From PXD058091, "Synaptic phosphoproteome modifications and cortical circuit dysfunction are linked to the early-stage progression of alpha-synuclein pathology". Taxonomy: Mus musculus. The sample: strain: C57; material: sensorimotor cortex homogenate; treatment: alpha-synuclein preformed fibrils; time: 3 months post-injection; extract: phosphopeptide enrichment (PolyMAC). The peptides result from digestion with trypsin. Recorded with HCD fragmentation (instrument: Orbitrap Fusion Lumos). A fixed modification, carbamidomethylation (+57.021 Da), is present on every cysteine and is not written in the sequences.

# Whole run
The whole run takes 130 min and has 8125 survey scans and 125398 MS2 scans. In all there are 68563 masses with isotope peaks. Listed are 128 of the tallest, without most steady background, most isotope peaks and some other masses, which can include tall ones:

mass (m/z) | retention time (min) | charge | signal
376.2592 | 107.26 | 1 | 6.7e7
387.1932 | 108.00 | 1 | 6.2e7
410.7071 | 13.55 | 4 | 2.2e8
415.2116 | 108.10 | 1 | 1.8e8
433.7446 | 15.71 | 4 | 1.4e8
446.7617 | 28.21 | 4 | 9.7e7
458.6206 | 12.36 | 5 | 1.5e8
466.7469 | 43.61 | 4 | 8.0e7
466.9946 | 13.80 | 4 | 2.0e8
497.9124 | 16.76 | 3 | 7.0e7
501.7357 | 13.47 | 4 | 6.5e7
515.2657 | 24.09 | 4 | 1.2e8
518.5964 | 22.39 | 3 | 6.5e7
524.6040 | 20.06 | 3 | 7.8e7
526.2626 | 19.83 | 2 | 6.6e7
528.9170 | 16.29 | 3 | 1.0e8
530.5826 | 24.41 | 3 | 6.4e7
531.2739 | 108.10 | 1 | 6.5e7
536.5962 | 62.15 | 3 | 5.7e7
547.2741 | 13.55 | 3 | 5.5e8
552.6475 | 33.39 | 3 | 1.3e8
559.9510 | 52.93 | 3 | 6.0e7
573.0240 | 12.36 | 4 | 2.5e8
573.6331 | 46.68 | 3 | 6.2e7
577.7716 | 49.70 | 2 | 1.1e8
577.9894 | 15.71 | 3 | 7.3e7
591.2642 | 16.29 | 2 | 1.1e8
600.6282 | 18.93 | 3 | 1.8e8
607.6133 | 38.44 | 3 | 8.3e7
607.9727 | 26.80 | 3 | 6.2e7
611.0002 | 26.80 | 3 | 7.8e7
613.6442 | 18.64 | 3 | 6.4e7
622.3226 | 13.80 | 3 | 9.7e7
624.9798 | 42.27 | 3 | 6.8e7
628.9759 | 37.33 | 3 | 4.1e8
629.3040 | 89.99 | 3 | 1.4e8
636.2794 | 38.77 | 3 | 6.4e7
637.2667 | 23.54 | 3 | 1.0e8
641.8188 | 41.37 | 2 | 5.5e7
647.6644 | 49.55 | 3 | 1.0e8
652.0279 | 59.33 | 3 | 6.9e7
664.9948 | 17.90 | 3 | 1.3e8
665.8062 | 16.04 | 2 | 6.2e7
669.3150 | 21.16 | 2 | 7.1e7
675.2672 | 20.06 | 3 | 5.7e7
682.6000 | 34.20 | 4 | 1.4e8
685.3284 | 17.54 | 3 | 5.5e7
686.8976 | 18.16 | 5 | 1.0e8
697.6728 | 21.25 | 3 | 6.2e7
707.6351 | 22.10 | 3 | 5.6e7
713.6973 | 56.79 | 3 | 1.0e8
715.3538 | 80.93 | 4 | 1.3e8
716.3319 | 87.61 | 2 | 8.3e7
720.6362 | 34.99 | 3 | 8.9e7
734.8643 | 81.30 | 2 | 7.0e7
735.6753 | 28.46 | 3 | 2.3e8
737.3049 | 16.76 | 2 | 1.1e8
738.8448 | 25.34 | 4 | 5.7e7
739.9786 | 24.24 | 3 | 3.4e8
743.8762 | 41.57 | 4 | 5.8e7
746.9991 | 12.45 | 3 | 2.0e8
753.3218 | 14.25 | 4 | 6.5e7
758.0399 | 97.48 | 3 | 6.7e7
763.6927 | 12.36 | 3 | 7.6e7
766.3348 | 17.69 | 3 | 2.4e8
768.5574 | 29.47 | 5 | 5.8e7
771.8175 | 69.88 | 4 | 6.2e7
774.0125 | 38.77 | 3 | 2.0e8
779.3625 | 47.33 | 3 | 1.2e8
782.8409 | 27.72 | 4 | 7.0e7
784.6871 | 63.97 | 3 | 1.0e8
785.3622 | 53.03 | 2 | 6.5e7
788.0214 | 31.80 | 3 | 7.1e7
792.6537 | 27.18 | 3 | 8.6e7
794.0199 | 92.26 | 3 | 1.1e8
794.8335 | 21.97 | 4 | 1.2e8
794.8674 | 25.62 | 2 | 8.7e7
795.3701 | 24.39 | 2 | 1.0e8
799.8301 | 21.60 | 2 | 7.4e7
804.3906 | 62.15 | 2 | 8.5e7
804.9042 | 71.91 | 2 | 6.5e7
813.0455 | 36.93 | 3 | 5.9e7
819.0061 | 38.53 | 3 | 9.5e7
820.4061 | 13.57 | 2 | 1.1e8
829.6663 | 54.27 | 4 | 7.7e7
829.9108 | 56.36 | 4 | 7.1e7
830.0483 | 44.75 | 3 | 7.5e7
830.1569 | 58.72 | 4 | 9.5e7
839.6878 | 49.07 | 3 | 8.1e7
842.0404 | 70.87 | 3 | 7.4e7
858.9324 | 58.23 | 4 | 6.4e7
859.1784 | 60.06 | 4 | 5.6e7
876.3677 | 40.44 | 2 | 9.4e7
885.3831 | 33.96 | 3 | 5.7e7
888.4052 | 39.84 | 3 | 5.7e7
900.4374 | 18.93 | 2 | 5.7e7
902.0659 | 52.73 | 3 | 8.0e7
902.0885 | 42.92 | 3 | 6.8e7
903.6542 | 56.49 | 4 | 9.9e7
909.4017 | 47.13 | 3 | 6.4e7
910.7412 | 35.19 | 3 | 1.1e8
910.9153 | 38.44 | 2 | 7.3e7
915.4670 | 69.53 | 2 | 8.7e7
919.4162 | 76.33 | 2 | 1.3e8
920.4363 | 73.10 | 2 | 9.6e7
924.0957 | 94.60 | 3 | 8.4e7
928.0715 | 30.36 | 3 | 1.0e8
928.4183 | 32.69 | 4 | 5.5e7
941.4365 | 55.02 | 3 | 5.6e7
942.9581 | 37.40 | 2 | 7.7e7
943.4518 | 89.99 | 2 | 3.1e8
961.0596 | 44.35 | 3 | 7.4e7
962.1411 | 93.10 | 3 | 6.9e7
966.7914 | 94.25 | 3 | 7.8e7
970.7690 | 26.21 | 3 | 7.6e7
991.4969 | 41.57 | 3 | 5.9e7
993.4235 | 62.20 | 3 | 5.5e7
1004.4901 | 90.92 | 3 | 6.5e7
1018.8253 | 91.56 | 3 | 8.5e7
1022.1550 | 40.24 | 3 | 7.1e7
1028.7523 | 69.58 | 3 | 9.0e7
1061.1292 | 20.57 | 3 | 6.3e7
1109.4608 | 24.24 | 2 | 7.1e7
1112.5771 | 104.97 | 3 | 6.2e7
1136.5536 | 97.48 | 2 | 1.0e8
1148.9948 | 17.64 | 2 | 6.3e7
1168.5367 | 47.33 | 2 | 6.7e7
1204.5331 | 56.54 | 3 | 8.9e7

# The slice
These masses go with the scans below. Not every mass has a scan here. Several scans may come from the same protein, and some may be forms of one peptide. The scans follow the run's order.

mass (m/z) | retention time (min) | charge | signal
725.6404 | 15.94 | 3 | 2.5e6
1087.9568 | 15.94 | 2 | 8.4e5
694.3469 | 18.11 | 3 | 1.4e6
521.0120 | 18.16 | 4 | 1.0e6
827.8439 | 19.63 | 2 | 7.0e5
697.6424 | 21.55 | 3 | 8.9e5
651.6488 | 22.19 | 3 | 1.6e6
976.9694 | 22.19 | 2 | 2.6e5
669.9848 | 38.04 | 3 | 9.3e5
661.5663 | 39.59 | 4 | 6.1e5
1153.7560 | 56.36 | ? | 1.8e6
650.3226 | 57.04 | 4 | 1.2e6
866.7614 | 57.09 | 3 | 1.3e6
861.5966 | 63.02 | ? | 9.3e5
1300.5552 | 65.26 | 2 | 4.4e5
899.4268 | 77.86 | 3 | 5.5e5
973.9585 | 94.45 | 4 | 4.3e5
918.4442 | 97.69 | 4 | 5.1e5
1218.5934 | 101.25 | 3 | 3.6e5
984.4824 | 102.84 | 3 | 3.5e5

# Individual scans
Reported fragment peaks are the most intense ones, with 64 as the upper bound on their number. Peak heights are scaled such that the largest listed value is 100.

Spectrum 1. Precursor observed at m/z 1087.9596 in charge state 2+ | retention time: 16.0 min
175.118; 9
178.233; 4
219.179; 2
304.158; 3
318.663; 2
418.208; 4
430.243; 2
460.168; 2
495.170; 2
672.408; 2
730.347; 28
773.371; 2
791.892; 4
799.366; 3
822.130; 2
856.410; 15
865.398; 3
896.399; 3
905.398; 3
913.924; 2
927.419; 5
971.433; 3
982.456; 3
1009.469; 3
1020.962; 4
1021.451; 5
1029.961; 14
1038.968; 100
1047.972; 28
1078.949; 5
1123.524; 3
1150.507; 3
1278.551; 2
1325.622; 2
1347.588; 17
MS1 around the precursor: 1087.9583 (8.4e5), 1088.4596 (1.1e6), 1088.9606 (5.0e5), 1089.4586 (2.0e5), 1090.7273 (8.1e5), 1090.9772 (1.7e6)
Sequences that fit: {"YSDEQLNSGRQS(ph)PSQNER": 0.99}
From: Adenomatous polyposis coli protein (Apc, Q61315)
Assigned peaks: 175.118 (y1), 304.158 (y2), 418.208 (y3), 730.347 (y6), 905.398 (y15 2+), 495.170 (b4), 1150.507 (b10), 1278.551 (b11), 799.366 (y7-H3PO4), 927.419 (y8-H3PO4), 791.892 (y14-H3PO4 2+), 856.410 (y15-H3PO4 2+), 896.399 (y15-H2O 2+), 913.924 (y16-H3PO4 2+), 1347.588 (b12-H3PO4), 1038.968 (prec-H3PO4 2+), 1078.949 (prec-H2O 2+), 460.168 (internal-SDEQ)

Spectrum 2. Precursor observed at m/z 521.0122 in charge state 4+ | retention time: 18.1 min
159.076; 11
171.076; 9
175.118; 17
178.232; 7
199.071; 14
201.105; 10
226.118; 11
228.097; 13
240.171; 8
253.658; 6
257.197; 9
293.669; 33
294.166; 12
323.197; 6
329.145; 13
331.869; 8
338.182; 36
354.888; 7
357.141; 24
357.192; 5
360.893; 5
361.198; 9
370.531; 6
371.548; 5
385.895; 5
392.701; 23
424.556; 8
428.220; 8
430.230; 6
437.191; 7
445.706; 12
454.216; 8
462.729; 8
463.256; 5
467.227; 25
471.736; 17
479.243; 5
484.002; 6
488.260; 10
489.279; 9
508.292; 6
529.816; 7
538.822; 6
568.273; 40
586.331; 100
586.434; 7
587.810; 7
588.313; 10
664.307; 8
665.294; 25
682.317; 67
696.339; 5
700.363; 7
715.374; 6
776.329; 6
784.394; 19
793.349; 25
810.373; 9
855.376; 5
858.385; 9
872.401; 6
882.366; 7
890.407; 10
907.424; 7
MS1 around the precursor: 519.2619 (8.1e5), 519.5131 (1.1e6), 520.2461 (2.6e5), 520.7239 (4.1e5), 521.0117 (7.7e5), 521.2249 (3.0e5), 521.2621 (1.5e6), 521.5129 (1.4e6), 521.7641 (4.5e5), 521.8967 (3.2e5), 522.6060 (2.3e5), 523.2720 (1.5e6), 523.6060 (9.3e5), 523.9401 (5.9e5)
Sequences that fit: {"KKPTS(ph)PVKPMPQNTEYR": 0.85, "KKPT(ph)SPVKPMPQNTEYR": 0.10}
From: Adenomatous polyposis coli protein (Apc, Q61315)
Assigned peaks (top candidate): 175.118 (y1), 338.182 (y2), 467.227 (y3), 568.273 (y4), 682.317 (y5), 810.373 (y6), 907.424 (y7), 454.216 (y7 2+), 257.197 (b2), 587.810 (b10 2+), 424.556 (b11 3+), 700.363 (b12 2+), 664.307 (y5-H2O), 665.294 (y5-NH3), 793.349 (y6-NH3), 890.407 (y7-NH3), 445.706 (y7-NH3 2+), 240.171 (b2-NH3), 538.822 (b10-H3PO4 2+), 588.313 (b10 2+ 13C)

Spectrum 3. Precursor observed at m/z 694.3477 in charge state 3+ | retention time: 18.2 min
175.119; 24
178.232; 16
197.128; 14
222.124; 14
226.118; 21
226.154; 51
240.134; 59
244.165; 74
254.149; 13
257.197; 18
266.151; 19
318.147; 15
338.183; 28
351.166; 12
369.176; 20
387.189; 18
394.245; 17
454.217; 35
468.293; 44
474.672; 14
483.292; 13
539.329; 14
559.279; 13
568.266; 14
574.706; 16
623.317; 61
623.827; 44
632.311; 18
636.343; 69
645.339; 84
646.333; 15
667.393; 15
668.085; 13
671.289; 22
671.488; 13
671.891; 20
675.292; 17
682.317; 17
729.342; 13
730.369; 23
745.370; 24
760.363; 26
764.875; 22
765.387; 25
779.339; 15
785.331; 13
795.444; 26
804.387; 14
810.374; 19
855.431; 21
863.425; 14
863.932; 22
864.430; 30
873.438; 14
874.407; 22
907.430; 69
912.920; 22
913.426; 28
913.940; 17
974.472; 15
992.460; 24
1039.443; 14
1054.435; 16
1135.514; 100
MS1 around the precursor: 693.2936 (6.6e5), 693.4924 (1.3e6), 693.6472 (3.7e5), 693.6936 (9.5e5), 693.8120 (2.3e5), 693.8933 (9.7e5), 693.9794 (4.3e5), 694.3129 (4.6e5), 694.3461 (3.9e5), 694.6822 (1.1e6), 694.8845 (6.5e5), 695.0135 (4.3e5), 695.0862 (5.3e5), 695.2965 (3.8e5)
The same neutral mass as scan 2, at another charge and at about the same time. The peaks in common include scan 2's b2, y1, y2, y4, y5, y6, y7 and y7 2+.
Sequences that fit: {"KKPTS(ph)PVKPMPQNTEYR": 0.95}
From: Adenomatous polyposis coli protein (Apc, Q61315)
Assigned peaks: 175.119 (y1), 338.183 (y2), 568.266 (y4), 682.317 (y5), 810.374 (y6), 907.430 (y7), 454.217 (y7 2+), 1135.514 (y9), 632.311 (y10 2+), 730.369 (y12 2+), 912.920 (y15 2+), 257.197 (b2), 764.875 (y13-H3PO4 2+), 863.425 (b15-H2O 2+), 863.932 (b15-H2O 2+ 13C), 864.430 (b15-H2O 2+ 13C2), 913.426 (y15 2+ 13C)

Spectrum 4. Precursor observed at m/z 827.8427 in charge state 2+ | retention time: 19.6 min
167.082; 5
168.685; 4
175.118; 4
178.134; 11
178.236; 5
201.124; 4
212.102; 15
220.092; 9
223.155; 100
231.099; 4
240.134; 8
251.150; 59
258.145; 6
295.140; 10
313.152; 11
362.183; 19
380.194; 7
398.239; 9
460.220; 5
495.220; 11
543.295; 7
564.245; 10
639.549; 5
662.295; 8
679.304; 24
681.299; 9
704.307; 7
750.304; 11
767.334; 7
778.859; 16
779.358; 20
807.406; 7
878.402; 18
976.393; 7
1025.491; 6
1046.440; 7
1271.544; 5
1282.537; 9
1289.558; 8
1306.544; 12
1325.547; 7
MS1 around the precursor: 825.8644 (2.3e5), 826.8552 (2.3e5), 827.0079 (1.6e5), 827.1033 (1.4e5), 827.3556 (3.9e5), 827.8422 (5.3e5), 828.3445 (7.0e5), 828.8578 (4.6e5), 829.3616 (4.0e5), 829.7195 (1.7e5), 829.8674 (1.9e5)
Sequences that fit: {"HIEDS(ph)GEKPNTFSN": 0.99}
From: Secretogranin-1 (Chgb, P16014)
Assigned peaks: 220.092 (y2), 679.304 (y6), 807.406 (y7), 251.150 (b2), 380.194 (b3), 495.220 (b4), 1306.544 (y12-H3PO4), 362.183 (b3-H2O), 564.245 (b5-H3PO4), 750.304 (b7-H3PO4), 878.402 (b8-H3PO4), 223.155 (a2), 778.859 (prec-H3PO4 2+), 212.102 (internal-PN), 240.134 (internal-EK-H2O), 258.145 (internal-EK), 295.140 (internal-PNT-H2O), 313.152 (internal-PNT), 460.220 (internal-PNTF), 779.358 (prec-H3PO4 2+ 13C)

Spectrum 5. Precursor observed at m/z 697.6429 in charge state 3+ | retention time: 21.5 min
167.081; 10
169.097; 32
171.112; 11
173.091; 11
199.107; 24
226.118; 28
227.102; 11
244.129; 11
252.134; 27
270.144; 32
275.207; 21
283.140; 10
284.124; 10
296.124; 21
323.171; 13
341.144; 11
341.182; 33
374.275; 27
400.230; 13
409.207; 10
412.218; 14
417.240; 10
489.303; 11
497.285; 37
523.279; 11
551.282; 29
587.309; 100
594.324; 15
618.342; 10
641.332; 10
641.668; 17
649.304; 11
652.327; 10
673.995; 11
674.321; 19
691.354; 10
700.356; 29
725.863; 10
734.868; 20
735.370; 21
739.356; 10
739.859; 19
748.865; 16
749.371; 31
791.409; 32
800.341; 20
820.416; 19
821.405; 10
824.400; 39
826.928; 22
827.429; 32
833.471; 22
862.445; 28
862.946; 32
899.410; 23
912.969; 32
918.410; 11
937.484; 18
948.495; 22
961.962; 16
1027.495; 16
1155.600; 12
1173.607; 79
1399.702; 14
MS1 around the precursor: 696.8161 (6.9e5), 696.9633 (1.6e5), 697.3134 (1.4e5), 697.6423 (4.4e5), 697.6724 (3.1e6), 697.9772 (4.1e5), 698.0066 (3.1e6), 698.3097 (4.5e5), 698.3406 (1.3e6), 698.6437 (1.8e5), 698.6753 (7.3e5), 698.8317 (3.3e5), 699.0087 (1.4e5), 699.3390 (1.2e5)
Sequences that fit: {"ATQSQPADQELGSNS(ph)PPQR": 0.65, "ATQSQPADQELGS(ph)NSPPQR": 0.25}
From: Inactive dipeptidyl peptidase 10 (Dpp10, Q6NXK7)
Assigned peaks (top candidate): 400.230 (y3), 497.285 (y4), 173.091 (b2), 824.400 (y8-H3PO4), 937.484 (y9-H3PO4), 739.356 (y14-H3PO4 2+), 283.140 (b3-H2O), 284.124 (b3-NH3)

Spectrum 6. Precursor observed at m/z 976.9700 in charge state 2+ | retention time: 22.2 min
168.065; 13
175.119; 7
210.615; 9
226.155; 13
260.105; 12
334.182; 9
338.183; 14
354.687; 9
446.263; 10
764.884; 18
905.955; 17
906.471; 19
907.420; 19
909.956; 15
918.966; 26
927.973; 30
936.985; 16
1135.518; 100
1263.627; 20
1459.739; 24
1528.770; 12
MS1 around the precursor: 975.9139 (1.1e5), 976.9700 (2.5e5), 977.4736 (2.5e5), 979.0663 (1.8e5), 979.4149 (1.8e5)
Relative to scan 2, this peptide measures about 128.09 Da lighter. The peaks in common include scan 2's y1, y2 and y7.
Sequences that fit: {"KPTS(ph)PVKPMPQNTEYR": 0.98}
From: Adenomatous polyposis coli protein (Apc, Q61315)
Assigned peaks: 175.119 (y1), 338.183 (y2), 907.420 (y7), 1135.518 (y9), 1263.627 (y10), 1459.739 (y12), 226.155 (b2), 1528.770 (y13-H3PO4), 764.884 (y13-H3PO4 2+), 927.973 (prec-H3PO4 2+)

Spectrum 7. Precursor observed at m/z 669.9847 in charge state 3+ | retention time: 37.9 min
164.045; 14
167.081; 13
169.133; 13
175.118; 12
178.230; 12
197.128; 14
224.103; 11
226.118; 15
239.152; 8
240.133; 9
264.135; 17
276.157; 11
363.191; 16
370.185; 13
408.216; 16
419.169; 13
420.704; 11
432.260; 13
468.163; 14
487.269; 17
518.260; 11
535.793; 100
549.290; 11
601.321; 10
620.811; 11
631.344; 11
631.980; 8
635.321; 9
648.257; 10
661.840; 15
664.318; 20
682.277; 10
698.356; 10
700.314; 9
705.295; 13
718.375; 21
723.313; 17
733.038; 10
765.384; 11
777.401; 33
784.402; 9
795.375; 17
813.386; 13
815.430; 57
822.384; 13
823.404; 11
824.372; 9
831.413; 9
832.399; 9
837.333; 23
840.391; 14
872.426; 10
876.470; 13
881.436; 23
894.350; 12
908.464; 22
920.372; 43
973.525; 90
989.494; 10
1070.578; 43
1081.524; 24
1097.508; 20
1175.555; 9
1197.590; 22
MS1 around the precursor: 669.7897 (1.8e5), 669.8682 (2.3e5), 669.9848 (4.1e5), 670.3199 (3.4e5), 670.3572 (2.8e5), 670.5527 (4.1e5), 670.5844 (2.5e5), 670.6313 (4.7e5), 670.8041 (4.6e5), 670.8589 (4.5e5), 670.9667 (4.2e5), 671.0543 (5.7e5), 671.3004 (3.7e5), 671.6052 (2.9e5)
Sequences that fit: {"SGRS(ph)PTGNTPPVIDSVSEK": 0.75, "S(ph)GRSPTGNTPPVIDSVSEK": 0.25}
From: Adenomatous polyposis coli protein (Apc, Q61315)
Assigned peaks (top candidate): 276.157 (y2), 363.191 (y3), 549.290 (y5), 664.318 (y6), 777.401 (y7), 876.470 (y8), 973.525 (y9), 487.269 (y9 2+), 1070.578 (y10), 535.793 (y10 2+), 468.163 (b4), 837.333 (b8), 419.169 (b8 2+), 370.185 (b4-H3PO4), 648.257 (b6-H2O), 920.372 (b9-H2O), 420.704 (b9-H3PO4 2+), 169.133 (internal-PV-CO), 197.128 (internal-PV)

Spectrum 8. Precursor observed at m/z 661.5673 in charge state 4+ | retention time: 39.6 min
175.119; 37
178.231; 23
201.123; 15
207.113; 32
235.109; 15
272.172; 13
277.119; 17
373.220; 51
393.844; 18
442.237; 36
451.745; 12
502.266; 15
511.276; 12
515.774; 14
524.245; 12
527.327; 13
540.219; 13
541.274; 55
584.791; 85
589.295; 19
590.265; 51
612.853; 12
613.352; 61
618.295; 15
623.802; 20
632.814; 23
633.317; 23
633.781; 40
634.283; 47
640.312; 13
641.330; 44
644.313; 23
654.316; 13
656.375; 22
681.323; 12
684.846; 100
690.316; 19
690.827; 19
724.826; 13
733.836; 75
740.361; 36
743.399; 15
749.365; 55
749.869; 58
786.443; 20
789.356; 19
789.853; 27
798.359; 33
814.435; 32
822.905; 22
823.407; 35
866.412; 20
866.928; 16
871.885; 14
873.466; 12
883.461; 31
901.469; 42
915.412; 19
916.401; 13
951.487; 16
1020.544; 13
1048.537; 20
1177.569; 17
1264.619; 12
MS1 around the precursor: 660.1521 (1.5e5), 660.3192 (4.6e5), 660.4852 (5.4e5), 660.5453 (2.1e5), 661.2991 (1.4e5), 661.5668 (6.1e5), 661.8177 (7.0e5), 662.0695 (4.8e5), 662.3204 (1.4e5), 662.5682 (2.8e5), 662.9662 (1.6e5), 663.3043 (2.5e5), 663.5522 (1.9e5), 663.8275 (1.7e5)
Sequences that fit: {"RKLEESASFESLSPSSRPDS(ph)PTR": 0.98}
From: Adenomatous polyposis coli protein (Apc, Q61315)
Assigned peaks: 175.119 (y1), 373.220 (y3), 540.219 (y4), 590.265 (y10 2+), 393.844 (y10 3+), 633.781 (y11 2+), 690.316 (y12 2+), 733.836 (y13 2+), 798.359 (y14 2+), 871.885 (y15 2+), 915.412 (y16 2+), 634.283 (y17 3+), 527.327 (b4), 656.375 (b5), 743.399 (b6), 814.435 (b7), 901.469 (b8), 1048.537 (b9), 1177.569 (b10), 589.295 (b10 2+), 1264.619 (b11), 632.814 (b11 2+), 442.237 (y4-H3PO4), 654.316 (y6-H3PO4), 541.274 (y10-H3PO4 2+), 584.791 (y11-H3PO4 2+), 641.330 (y12-H3PO4 2+), 681.323 (y12-H2O 2+), 684.846 (y13-H3PO4 2+), 724.826 (y13-H2O 2+), 749.365 (y14-H3PO4 2+), 789.356 (y14-H2O 2+), 789.853 (y14-NH3 2+), 822.905 (y15-H3PO4 2+), 866.412 (y16-H3PO4 2+), 883.461 (b8-H2O), 515.774 (b9-H2O 2+), 623.802 (b11-H2O 2+), 786.443 (a7), 1020.544 (a9), 201.123 (internal-SL), 207.113 (internal-SF-CO), 235.109 (internal-SF), 277.119 (internal-FE), 633.317 (b11 2+ 13C), 749.869 (y14-H3PO4 2+ 13C), 823.407 (y15-H3PO4 2+ 13C)

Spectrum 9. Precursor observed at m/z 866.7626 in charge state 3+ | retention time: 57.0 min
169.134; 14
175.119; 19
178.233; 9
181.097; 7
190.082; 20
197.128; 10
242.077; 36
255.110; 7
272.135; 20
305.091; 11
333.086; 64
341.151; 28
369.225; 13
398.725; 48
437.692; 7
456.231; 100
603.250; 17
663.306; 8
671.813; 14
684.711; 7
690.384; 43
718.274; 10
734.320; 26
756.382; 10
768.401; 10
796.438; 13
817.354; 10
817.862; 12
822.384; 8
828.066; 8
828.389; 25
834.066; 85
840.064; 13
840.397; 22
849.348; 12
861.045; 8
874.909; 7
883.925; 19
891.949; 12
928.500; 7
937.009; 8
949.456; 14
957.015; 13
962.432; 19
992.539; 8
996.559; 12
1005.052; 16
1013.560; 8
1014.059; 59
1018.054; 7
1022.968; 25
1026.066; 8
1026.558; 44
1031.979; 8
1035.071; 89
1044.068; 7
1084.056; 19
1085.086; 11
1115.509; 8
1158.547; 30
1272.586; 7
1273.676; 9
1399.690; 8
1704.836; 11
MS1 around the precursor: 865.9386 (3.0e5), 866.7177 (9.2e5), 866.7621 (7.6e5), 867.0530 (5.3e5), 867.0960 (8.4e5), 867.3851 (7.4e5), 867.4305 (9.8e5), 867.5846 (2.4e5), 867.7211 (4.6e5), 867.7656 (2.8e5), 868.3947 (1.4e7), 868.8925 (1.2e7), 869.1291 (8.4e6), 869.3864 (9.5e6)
Sequences that fit: {"DGCVPVFQVRPTAPPT(ph)PSSRPPR": 0.85}
From: XK-related protein 4 (Xkr4, Q5GH67)
Assigned peaks: 175.119 (y1), 369.225 (y3), 796.438 (y7), 398.725 (y7 2+), 1084.056 (y19 2+), 333.086 (b3), 1115.509 (b20 2+), 937.009 (y17-H3PO4 2+), 1035.071 (y19-H3PO4 2+), 1704.836 (b16-H3PO4), 305.091 (a3)

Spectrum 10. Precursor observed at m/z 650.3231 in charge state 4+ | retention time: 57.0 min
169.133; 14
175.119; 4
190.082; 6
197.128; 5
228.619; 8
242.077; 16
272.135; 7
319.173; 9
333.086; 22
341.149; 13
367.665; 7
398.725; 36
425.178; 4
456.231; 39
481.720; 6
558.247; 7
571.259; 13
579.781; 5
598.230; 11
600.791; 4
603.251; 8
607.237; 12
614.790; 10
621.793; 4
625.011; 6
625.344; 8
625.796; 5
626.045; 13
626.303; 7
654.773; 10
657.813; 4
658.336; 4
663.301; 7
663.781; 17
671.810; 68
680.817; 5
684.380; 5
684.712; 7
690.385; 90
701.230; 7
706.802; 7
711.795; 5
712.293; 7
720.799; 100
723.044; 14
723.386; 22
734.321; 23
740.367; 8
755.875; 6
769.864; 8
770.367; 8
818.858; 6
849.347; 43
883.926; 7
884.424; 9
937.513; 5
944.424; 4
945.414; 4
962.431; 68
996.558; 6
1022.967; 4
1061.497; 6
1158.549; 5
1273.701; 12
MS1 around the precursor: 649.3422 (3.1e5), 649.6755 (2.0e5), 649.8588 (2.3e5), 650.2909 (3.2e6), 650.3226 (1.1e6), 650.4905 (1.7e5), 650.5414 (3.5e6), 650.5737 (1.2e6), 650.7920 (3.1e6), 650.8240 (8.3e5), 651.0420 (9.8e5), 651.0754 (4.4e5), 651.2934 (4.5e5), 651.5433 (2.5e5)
Same neutral mass as scan 9, at another charge and at about the same time. Shared peaks include that scan's b3, y1 and y7 2+.
Sequences that fit: {"DGCVPVFQVRPTAPPT(ph)PSSRPPR": 0.70, "DGCVPVFQVRPT(ph)APPTPSSRPPR": 0.20}
From: XK-related protein 4 (Xkr4, Q5GH67)
Assigned peaks (top candidate): 175.119 (y1), 398.725 (y7 2+), 723.044 (y19 3+), 333.086 (b3)

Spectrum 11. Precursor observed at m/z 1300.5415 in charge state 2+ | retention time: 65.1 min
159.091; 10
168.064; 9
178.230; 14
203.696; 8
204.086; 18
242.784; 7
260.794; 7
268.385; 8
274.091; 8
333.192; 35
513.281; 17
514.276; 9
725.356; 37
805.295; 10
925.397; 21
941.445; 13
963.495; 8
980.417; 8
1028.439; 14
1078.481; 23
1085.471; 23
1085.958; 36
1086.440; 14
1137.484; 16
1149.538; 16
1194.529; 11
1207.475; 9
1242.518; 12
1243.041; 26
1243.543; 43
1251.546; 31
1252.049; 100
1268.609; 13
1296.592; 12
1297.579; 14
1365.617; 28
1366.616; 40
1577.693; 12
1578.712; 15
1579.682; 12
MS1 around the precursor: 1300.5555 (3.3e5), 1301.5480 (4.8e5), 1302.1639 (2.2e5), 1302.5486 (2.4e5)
Sequences that fit: {"DLQRPDSEHAFS(ph)PDSENFDWK": 0.99}
From: a variant or close relative of Adenomatous polyposis coli protein (Apc, Q61315)
Assigned peaks: 333.192 (y2), 925.397 (y7), 1137.484 (y9), 1243.041 (y20 2+), 513.281 (b4), 725.356 (b6), 941.445 (b8), 1078.481 (b9), 1149.538 (b10), 1296.592 (b11), 1365.617 (b12-H3PO4), 1577.693 (b14-H3PO4), 1085.471 (b19-H3PO4 2+), 1268.609 (a11), 1251.546 (prec-H3PO4 2+), 159.091 (imm W), 1243.543 (y20 2+ 13C), 1366.616 (b12-H3PO4 13C)

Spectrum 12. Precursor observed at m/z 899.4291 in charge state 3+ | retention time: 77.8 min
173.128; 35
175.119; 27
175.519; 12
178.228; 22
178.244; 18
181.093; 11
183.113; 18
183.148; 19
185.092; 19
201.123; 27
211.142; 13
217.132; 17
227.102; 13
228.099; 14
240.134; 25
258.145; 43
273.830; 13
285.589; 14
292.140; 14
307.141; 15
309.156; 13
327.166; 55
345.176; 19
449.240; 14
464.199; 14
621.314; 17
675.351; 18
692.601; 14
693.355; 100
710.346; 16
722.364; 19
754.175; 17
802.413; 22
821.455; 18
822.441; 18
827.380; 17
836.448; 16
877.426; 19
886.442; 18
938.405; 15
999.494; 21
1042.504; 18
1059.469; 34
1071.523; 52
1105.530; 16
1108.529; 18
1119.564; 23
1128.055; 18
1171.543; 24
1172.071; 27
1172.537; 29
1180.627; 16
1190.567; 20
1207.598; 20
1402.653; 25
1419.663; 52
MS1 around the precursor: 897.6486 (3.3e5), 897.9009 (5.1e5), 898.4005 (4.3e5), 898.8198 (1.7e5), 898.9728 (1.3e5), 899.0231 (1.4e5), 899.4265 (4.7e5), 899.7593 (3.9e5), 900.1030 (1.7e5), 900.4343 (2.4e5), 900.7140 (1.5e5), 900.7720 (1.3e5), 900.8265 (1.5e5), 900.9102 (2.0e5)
Sequences that fit: {"SGISLGS(ph)PFHLTPDQEEKPFTSNK": 0.60, "SGISLGSPFHLT(ph)PDQEEKPFTSNK": 0.30}
From: Adenomatous polyposis coli protein (Apc, Q61315)
Assigned peaks (top candidate): 449.240 (y4), 693.355 (y6), 821.455 (y7), 1207.598 (y10), 1419.663 (y12), 710.346 (y12 2+), 258.145 (b3), 345.176 (b4), 938.405 (b17 2+), 675.351 (y6-H2O), 1190.567 (y10-NH3), 1402.653 (y12-NH3), 877.426 (y15-NH3 2+), 999.494 (y17-NH3 2+), 1042.504 (y18-H3PO4 2+), 240.134 (b3-H2O), 327.166 (b4-H2O)

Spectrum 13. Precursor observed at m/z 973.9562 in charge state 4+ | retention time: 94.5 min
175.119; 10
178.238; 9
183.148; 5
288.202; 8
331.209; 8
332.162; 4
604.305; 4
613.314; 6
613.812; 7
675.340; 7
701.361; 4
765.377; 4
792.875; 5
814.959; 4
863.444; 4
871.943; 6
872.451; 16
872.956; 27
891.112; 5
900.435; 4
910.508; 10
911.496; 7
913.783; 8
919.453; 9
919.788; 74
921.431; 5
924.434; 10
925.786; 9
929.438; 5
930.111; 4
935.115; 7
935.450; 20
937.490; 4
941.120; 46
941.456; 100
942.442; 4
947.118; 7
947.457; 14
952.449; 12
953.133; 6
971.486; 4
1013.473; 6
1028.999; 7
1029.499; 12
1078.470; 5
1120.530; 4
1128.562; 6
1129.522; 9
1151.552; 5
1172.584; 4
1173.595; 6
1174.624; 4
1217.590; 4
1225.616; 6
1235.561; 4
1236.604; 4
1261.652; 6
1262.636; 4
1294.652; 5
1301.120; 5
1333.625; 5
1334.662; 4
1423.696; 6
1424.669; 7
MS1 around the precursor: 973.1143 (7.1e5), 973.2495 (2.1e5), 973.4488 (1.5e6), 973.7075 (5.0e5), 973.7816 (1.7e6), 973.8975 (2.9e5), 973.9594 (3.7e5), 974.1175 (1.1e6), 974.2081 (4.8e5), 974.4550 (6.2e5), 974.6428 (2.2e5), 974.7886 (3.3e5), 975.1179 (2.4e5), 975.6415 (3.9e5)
Sequences that fit: {"VY(ph)CVEGTPINFSTATSLSDLTIESPPNELATGDGVR selected as M+2": 0.25, "VYCVEGTPINFSTATSLSDLTIES(ph)PPNELATGDGVR selected as M+2": 0.10, "VYCVEGT(ph)PINFSTATSLSDLTIESPPNELATGDGVR selected as M+2": 0.10, "VYCVEGT(ph)PIN(deam)FSTATSLSDLTIESPPNELATGDGVR selected as M+1": 0.05}
From: Adenomatous polyposis coli protein (Apc, Q61315), if the peptide is right
Assigned peaks (top candidate): 175.119 (y1), 331.209 (y3), 604.305 (y6), 675.340 (y7), 1128.562 (y11), 1225.616 (y12), 613.314 (y12 2+), 900.435 (y9-NH3), 1424.669 (y14-NH3), 613.812 (y12 2+ 13C)

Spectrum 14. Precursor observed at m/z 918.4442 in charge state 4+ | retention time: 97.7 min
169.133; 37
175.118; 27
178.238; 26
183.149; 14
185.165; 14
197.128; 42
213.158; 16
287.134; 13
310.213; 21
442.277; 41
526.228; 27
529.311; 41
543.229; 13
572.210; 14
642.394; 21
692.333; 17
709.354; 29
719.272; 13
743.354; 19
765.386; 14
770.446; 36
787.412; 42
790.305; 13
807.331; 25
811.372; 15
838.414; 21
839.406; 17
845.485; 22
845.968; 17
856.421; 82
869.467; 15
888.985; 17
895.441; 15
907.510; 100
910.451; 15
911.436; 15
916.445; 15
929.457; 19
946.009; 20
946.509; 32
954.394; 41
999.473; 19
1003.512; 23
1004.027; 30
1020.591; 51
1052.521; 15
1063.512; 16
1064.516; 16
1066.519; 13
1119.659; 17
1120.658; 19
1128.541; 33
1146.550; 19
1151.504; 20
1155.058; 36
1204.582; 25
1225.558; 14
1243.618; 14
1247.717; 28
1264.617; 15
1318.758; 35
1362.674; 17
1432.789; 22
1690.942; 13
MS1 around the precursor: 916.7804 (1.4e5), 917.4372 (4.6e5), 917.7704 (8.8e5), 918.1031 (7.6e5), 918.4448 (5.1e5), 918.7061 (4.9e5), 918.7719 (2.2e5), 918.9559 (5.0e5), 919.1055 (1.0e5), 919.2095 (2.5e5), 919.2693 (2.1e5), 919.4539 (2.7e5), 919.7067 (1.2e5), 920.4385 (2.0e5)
Sequences that fit: {"QLS(ph)PTEAFPVLVGDMDNSGSLNAQVIHQLSPGLR": 0.75, "QLSPT(ph)EAFPVLVGDMDNSGSLNAQVIHQLSPGLR": 0.10}
From: Mitochondrial import receptor subunit TOM40 homolog (Tomm40, Q9QYA2)
Assigned peaks (top candidate): 175.118 (y1), 442.277 (y4), 529.311 (y5), 642.394 (y6), 770.446 (y7), 907.510 (y8), 1020.591 (y9), 1119.659 (y10), 1247.717 (y11), 1318.758 (y12), 1432.789 (y13), 845.485 (y16 2+), 888.985 (y17 2+), 946.009 (y18 2+), 1003.512 (y19 2+), 1155.058 (y22 2+), 1204.582 (y23 2+), 807.331 (b7), 954.394 (b8), 1362.674 (b12), 1146.550 (y22-NH3 2+), 719.272 (b6-NH3), 709.354 (b7-H3PO4), 790.305 (b7-NH3), 856.421 (b8-H3PO4), 1052.521 (b10-H3PO4), 169.133 (internal-PV-CO), 185.165 (internal-VL-CO), 197.128 (internal-PV), 213.158 (internal-VL), 310.213 (internal-PVL), 946.509 (y18 2+ 13C), 1120.658 (y10 13C)

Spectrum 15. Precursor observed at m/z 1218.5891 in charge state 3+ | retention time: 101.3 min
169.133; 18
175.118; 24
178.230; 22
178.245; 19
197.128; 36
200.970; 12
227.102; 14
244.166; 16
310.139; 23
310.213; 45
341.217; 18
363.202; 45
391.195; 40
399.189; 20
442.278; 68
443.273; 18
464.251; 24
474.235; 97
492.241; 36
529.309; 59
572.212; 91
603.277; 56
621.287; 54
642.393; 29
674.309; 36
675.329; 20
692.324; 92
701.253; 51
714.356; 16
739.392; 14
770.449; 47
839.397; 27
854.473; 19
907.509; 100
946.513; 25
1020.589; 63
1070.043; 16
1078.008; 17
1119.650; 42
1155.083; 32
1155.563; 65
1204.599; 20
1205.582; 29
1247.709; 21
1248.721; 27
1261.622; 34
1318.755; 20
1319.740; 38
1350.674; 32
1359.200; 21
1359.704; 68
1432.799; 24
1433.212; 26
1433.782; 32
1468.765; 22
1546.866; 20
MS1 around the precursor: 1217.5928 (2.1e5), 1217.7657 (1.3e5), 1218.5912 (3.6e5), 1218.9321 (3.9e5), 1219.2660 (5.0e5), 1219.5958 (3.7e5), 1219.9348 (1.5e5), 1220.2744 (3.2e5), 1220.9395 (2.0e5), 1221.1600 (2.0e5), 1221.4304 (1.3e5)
Sequences that fit: {"(pyro)-QLS(ph)PTEAFPVLVGDMDNSGSLNAQVIHQLSPGLR": 0.95}
From: Mitochondrial import receptor subunit TOM40 homolog (Tomm40, Q9QYA2)
Assigned peaks: 175.118 (y1), 442.278 (y4), 529.309 (y5), 642.393 (y6), 770.449 (y7), 907.509 (y8), 1020.589 (y9), 1119.650 (y10), 1247.709 (y11), 1318.755 (y12), 1432.799 (y13), 1204.599 (y23 2+), 1359.200 (y26 2+), 391.195 (b4-H3PO4), 492.241 (b5-H3PO4), 572.212 (b5-H2O), 621.287 (b6-H3PO4), 701.253 (b6-H2O), 692.324 (b7-H3PO4), 839.397 (b8-H3PO4), 197.128 (a2), 310.213 (internal-PVL), 341.217 (internal-QVI), 399.189 (internal-PTEA), 1248.721 (y11 13C)

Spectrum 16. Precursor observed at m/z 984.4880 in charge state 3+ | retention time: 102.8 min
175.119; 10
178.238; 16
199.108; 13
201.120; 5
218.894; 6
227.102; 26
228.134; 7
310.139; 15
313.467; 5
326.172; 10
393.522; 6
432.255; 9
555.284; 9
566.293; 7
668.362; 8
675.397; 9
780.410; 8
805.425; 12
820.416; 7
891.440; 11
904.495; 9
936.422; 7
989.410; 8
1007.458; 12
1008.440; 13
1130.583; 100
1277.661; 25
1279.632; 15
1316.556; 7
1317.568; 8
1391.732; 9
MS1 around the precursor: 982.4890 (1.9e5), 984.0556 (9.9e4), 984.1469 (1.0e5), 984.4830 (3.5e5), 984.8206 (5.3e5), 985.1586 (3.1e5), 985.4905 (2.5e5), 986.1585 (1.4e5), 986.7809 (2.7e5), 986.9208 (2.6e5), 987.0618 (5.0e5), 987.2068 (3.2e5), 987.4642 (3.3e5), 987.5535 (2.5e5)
Sequences that fit: {"AVATS(ph)PSLEAPETLNLFPEVMLESGLR": 0.65, "AVATSPS(ph)LEAPETLNLFPEVMLESGLR": 0.15, "AVAT(ph)SPSLEAPETLNLFPEVMLESGLR": 0.10}
From: G protein regulated inducer of neurite outgrowth 2 (Gprin2, A0A2I3BRN2)
Assigned peaks (top candidate): 175.119 (y1), 432.255 (y4), 805.425 (y7), 904.495 (y8), 1130.583 (y10), 1277.661 (y11), 936.422 (b9), 1007.458 (b10), 1391.732 (y26-H3PO4 2+), 1316.556 (b13-H2O), 199.108 (internal-PE-CO), 227.102 (internal-PE), 228.134 (internal-LN), 326.172 (internal-PEV), 668.362 (internal-PETLNL), 1317.568 (b13-H2O 13C)

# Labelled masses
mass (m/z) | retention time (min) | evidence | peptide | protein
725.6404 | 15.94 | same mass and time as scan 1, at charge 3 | YSDEQLNSGRQS(ph)PSQNER | Apc
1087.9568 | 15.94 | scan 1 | YSDEQLNSGRQS(ph)PSQNER | Apc
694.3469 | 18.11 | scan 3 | KKPTS(ph)PVKPMPQNTEYR | Apc
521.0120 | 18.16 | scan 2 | KKPTS(ph)PVKPMPQNTEYR (site uncertain) | Apc
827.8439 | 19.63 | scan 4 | HIEDS(ph)GEKPNTFSN | Chgb
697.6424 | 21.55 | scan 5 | ATQSQPADQELGSNS(ph)PPQR (site uncertain) | Dpp10
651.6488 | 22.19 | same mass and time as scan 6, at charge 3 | KPTS(ph)PVKPMPQNTEYR | Apc
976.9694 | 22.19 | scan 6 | KPTS(ph)PVKPMPQNTEYR | Apc
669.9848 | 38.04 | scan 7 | SGRS(ph)PTGNTPPVIDSVSEK (site uncertain) | Apc
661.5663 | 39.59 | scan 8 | RKLEESASFESLSPSSRPDS(ph)PTR | Apc
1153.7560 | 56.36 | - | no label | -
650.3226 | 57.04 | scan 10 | DGCVPVFQVRPTAPPT(ph)PSSRPPR (site uncertain) | Xkr4
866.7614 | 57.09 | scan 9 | DGCVPVFQVRPTAPPT(ph)PSSRPPR | Xkr4
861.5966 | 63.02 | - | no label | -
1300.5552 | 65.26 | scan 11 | DLQRPDSEHAFS(ph)PDSENFDWK | a variant or close relative of Apc
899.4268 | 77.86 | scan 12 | SGISLGS(ph)PFHLTPDQEEKPFTSNK (site uncertain) | Apc
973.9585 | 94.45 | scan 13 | VY(ph)CVEGTPINFSTATSLSDLTIESPPNELATGDGVR selected as M+2 (only a guess) | Apc, if the peptide is right
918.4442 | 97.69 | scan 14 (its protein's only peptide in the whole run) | QLS(ph)PTEAFPVLVGDMDNSGSLNAQVIHQLSPGLR (site uncertain) | Tomm40 (rests on one peptide)
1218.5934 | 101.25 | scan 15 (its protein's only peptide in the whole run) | (pyro)-QLS(ph)PTEAFPVLVGDMDNSGSLNAQVIHQLSPGLR | Tomm40 (rests on one peptide)
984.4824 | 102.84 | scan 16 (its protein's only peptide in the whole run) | AVATS(ph)PSLEAPETLNLFPEVMLESGLR (site uncertain) | Gprin2 (rests on one peptide)

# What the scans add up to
- Scans 1, 2, 3, 6, 7, 8, 11 and 12: 7 peptides of Adenomatous polyposis coli protein (Apc, Q61315) or of its close relatives. Scan 13 may belong here too.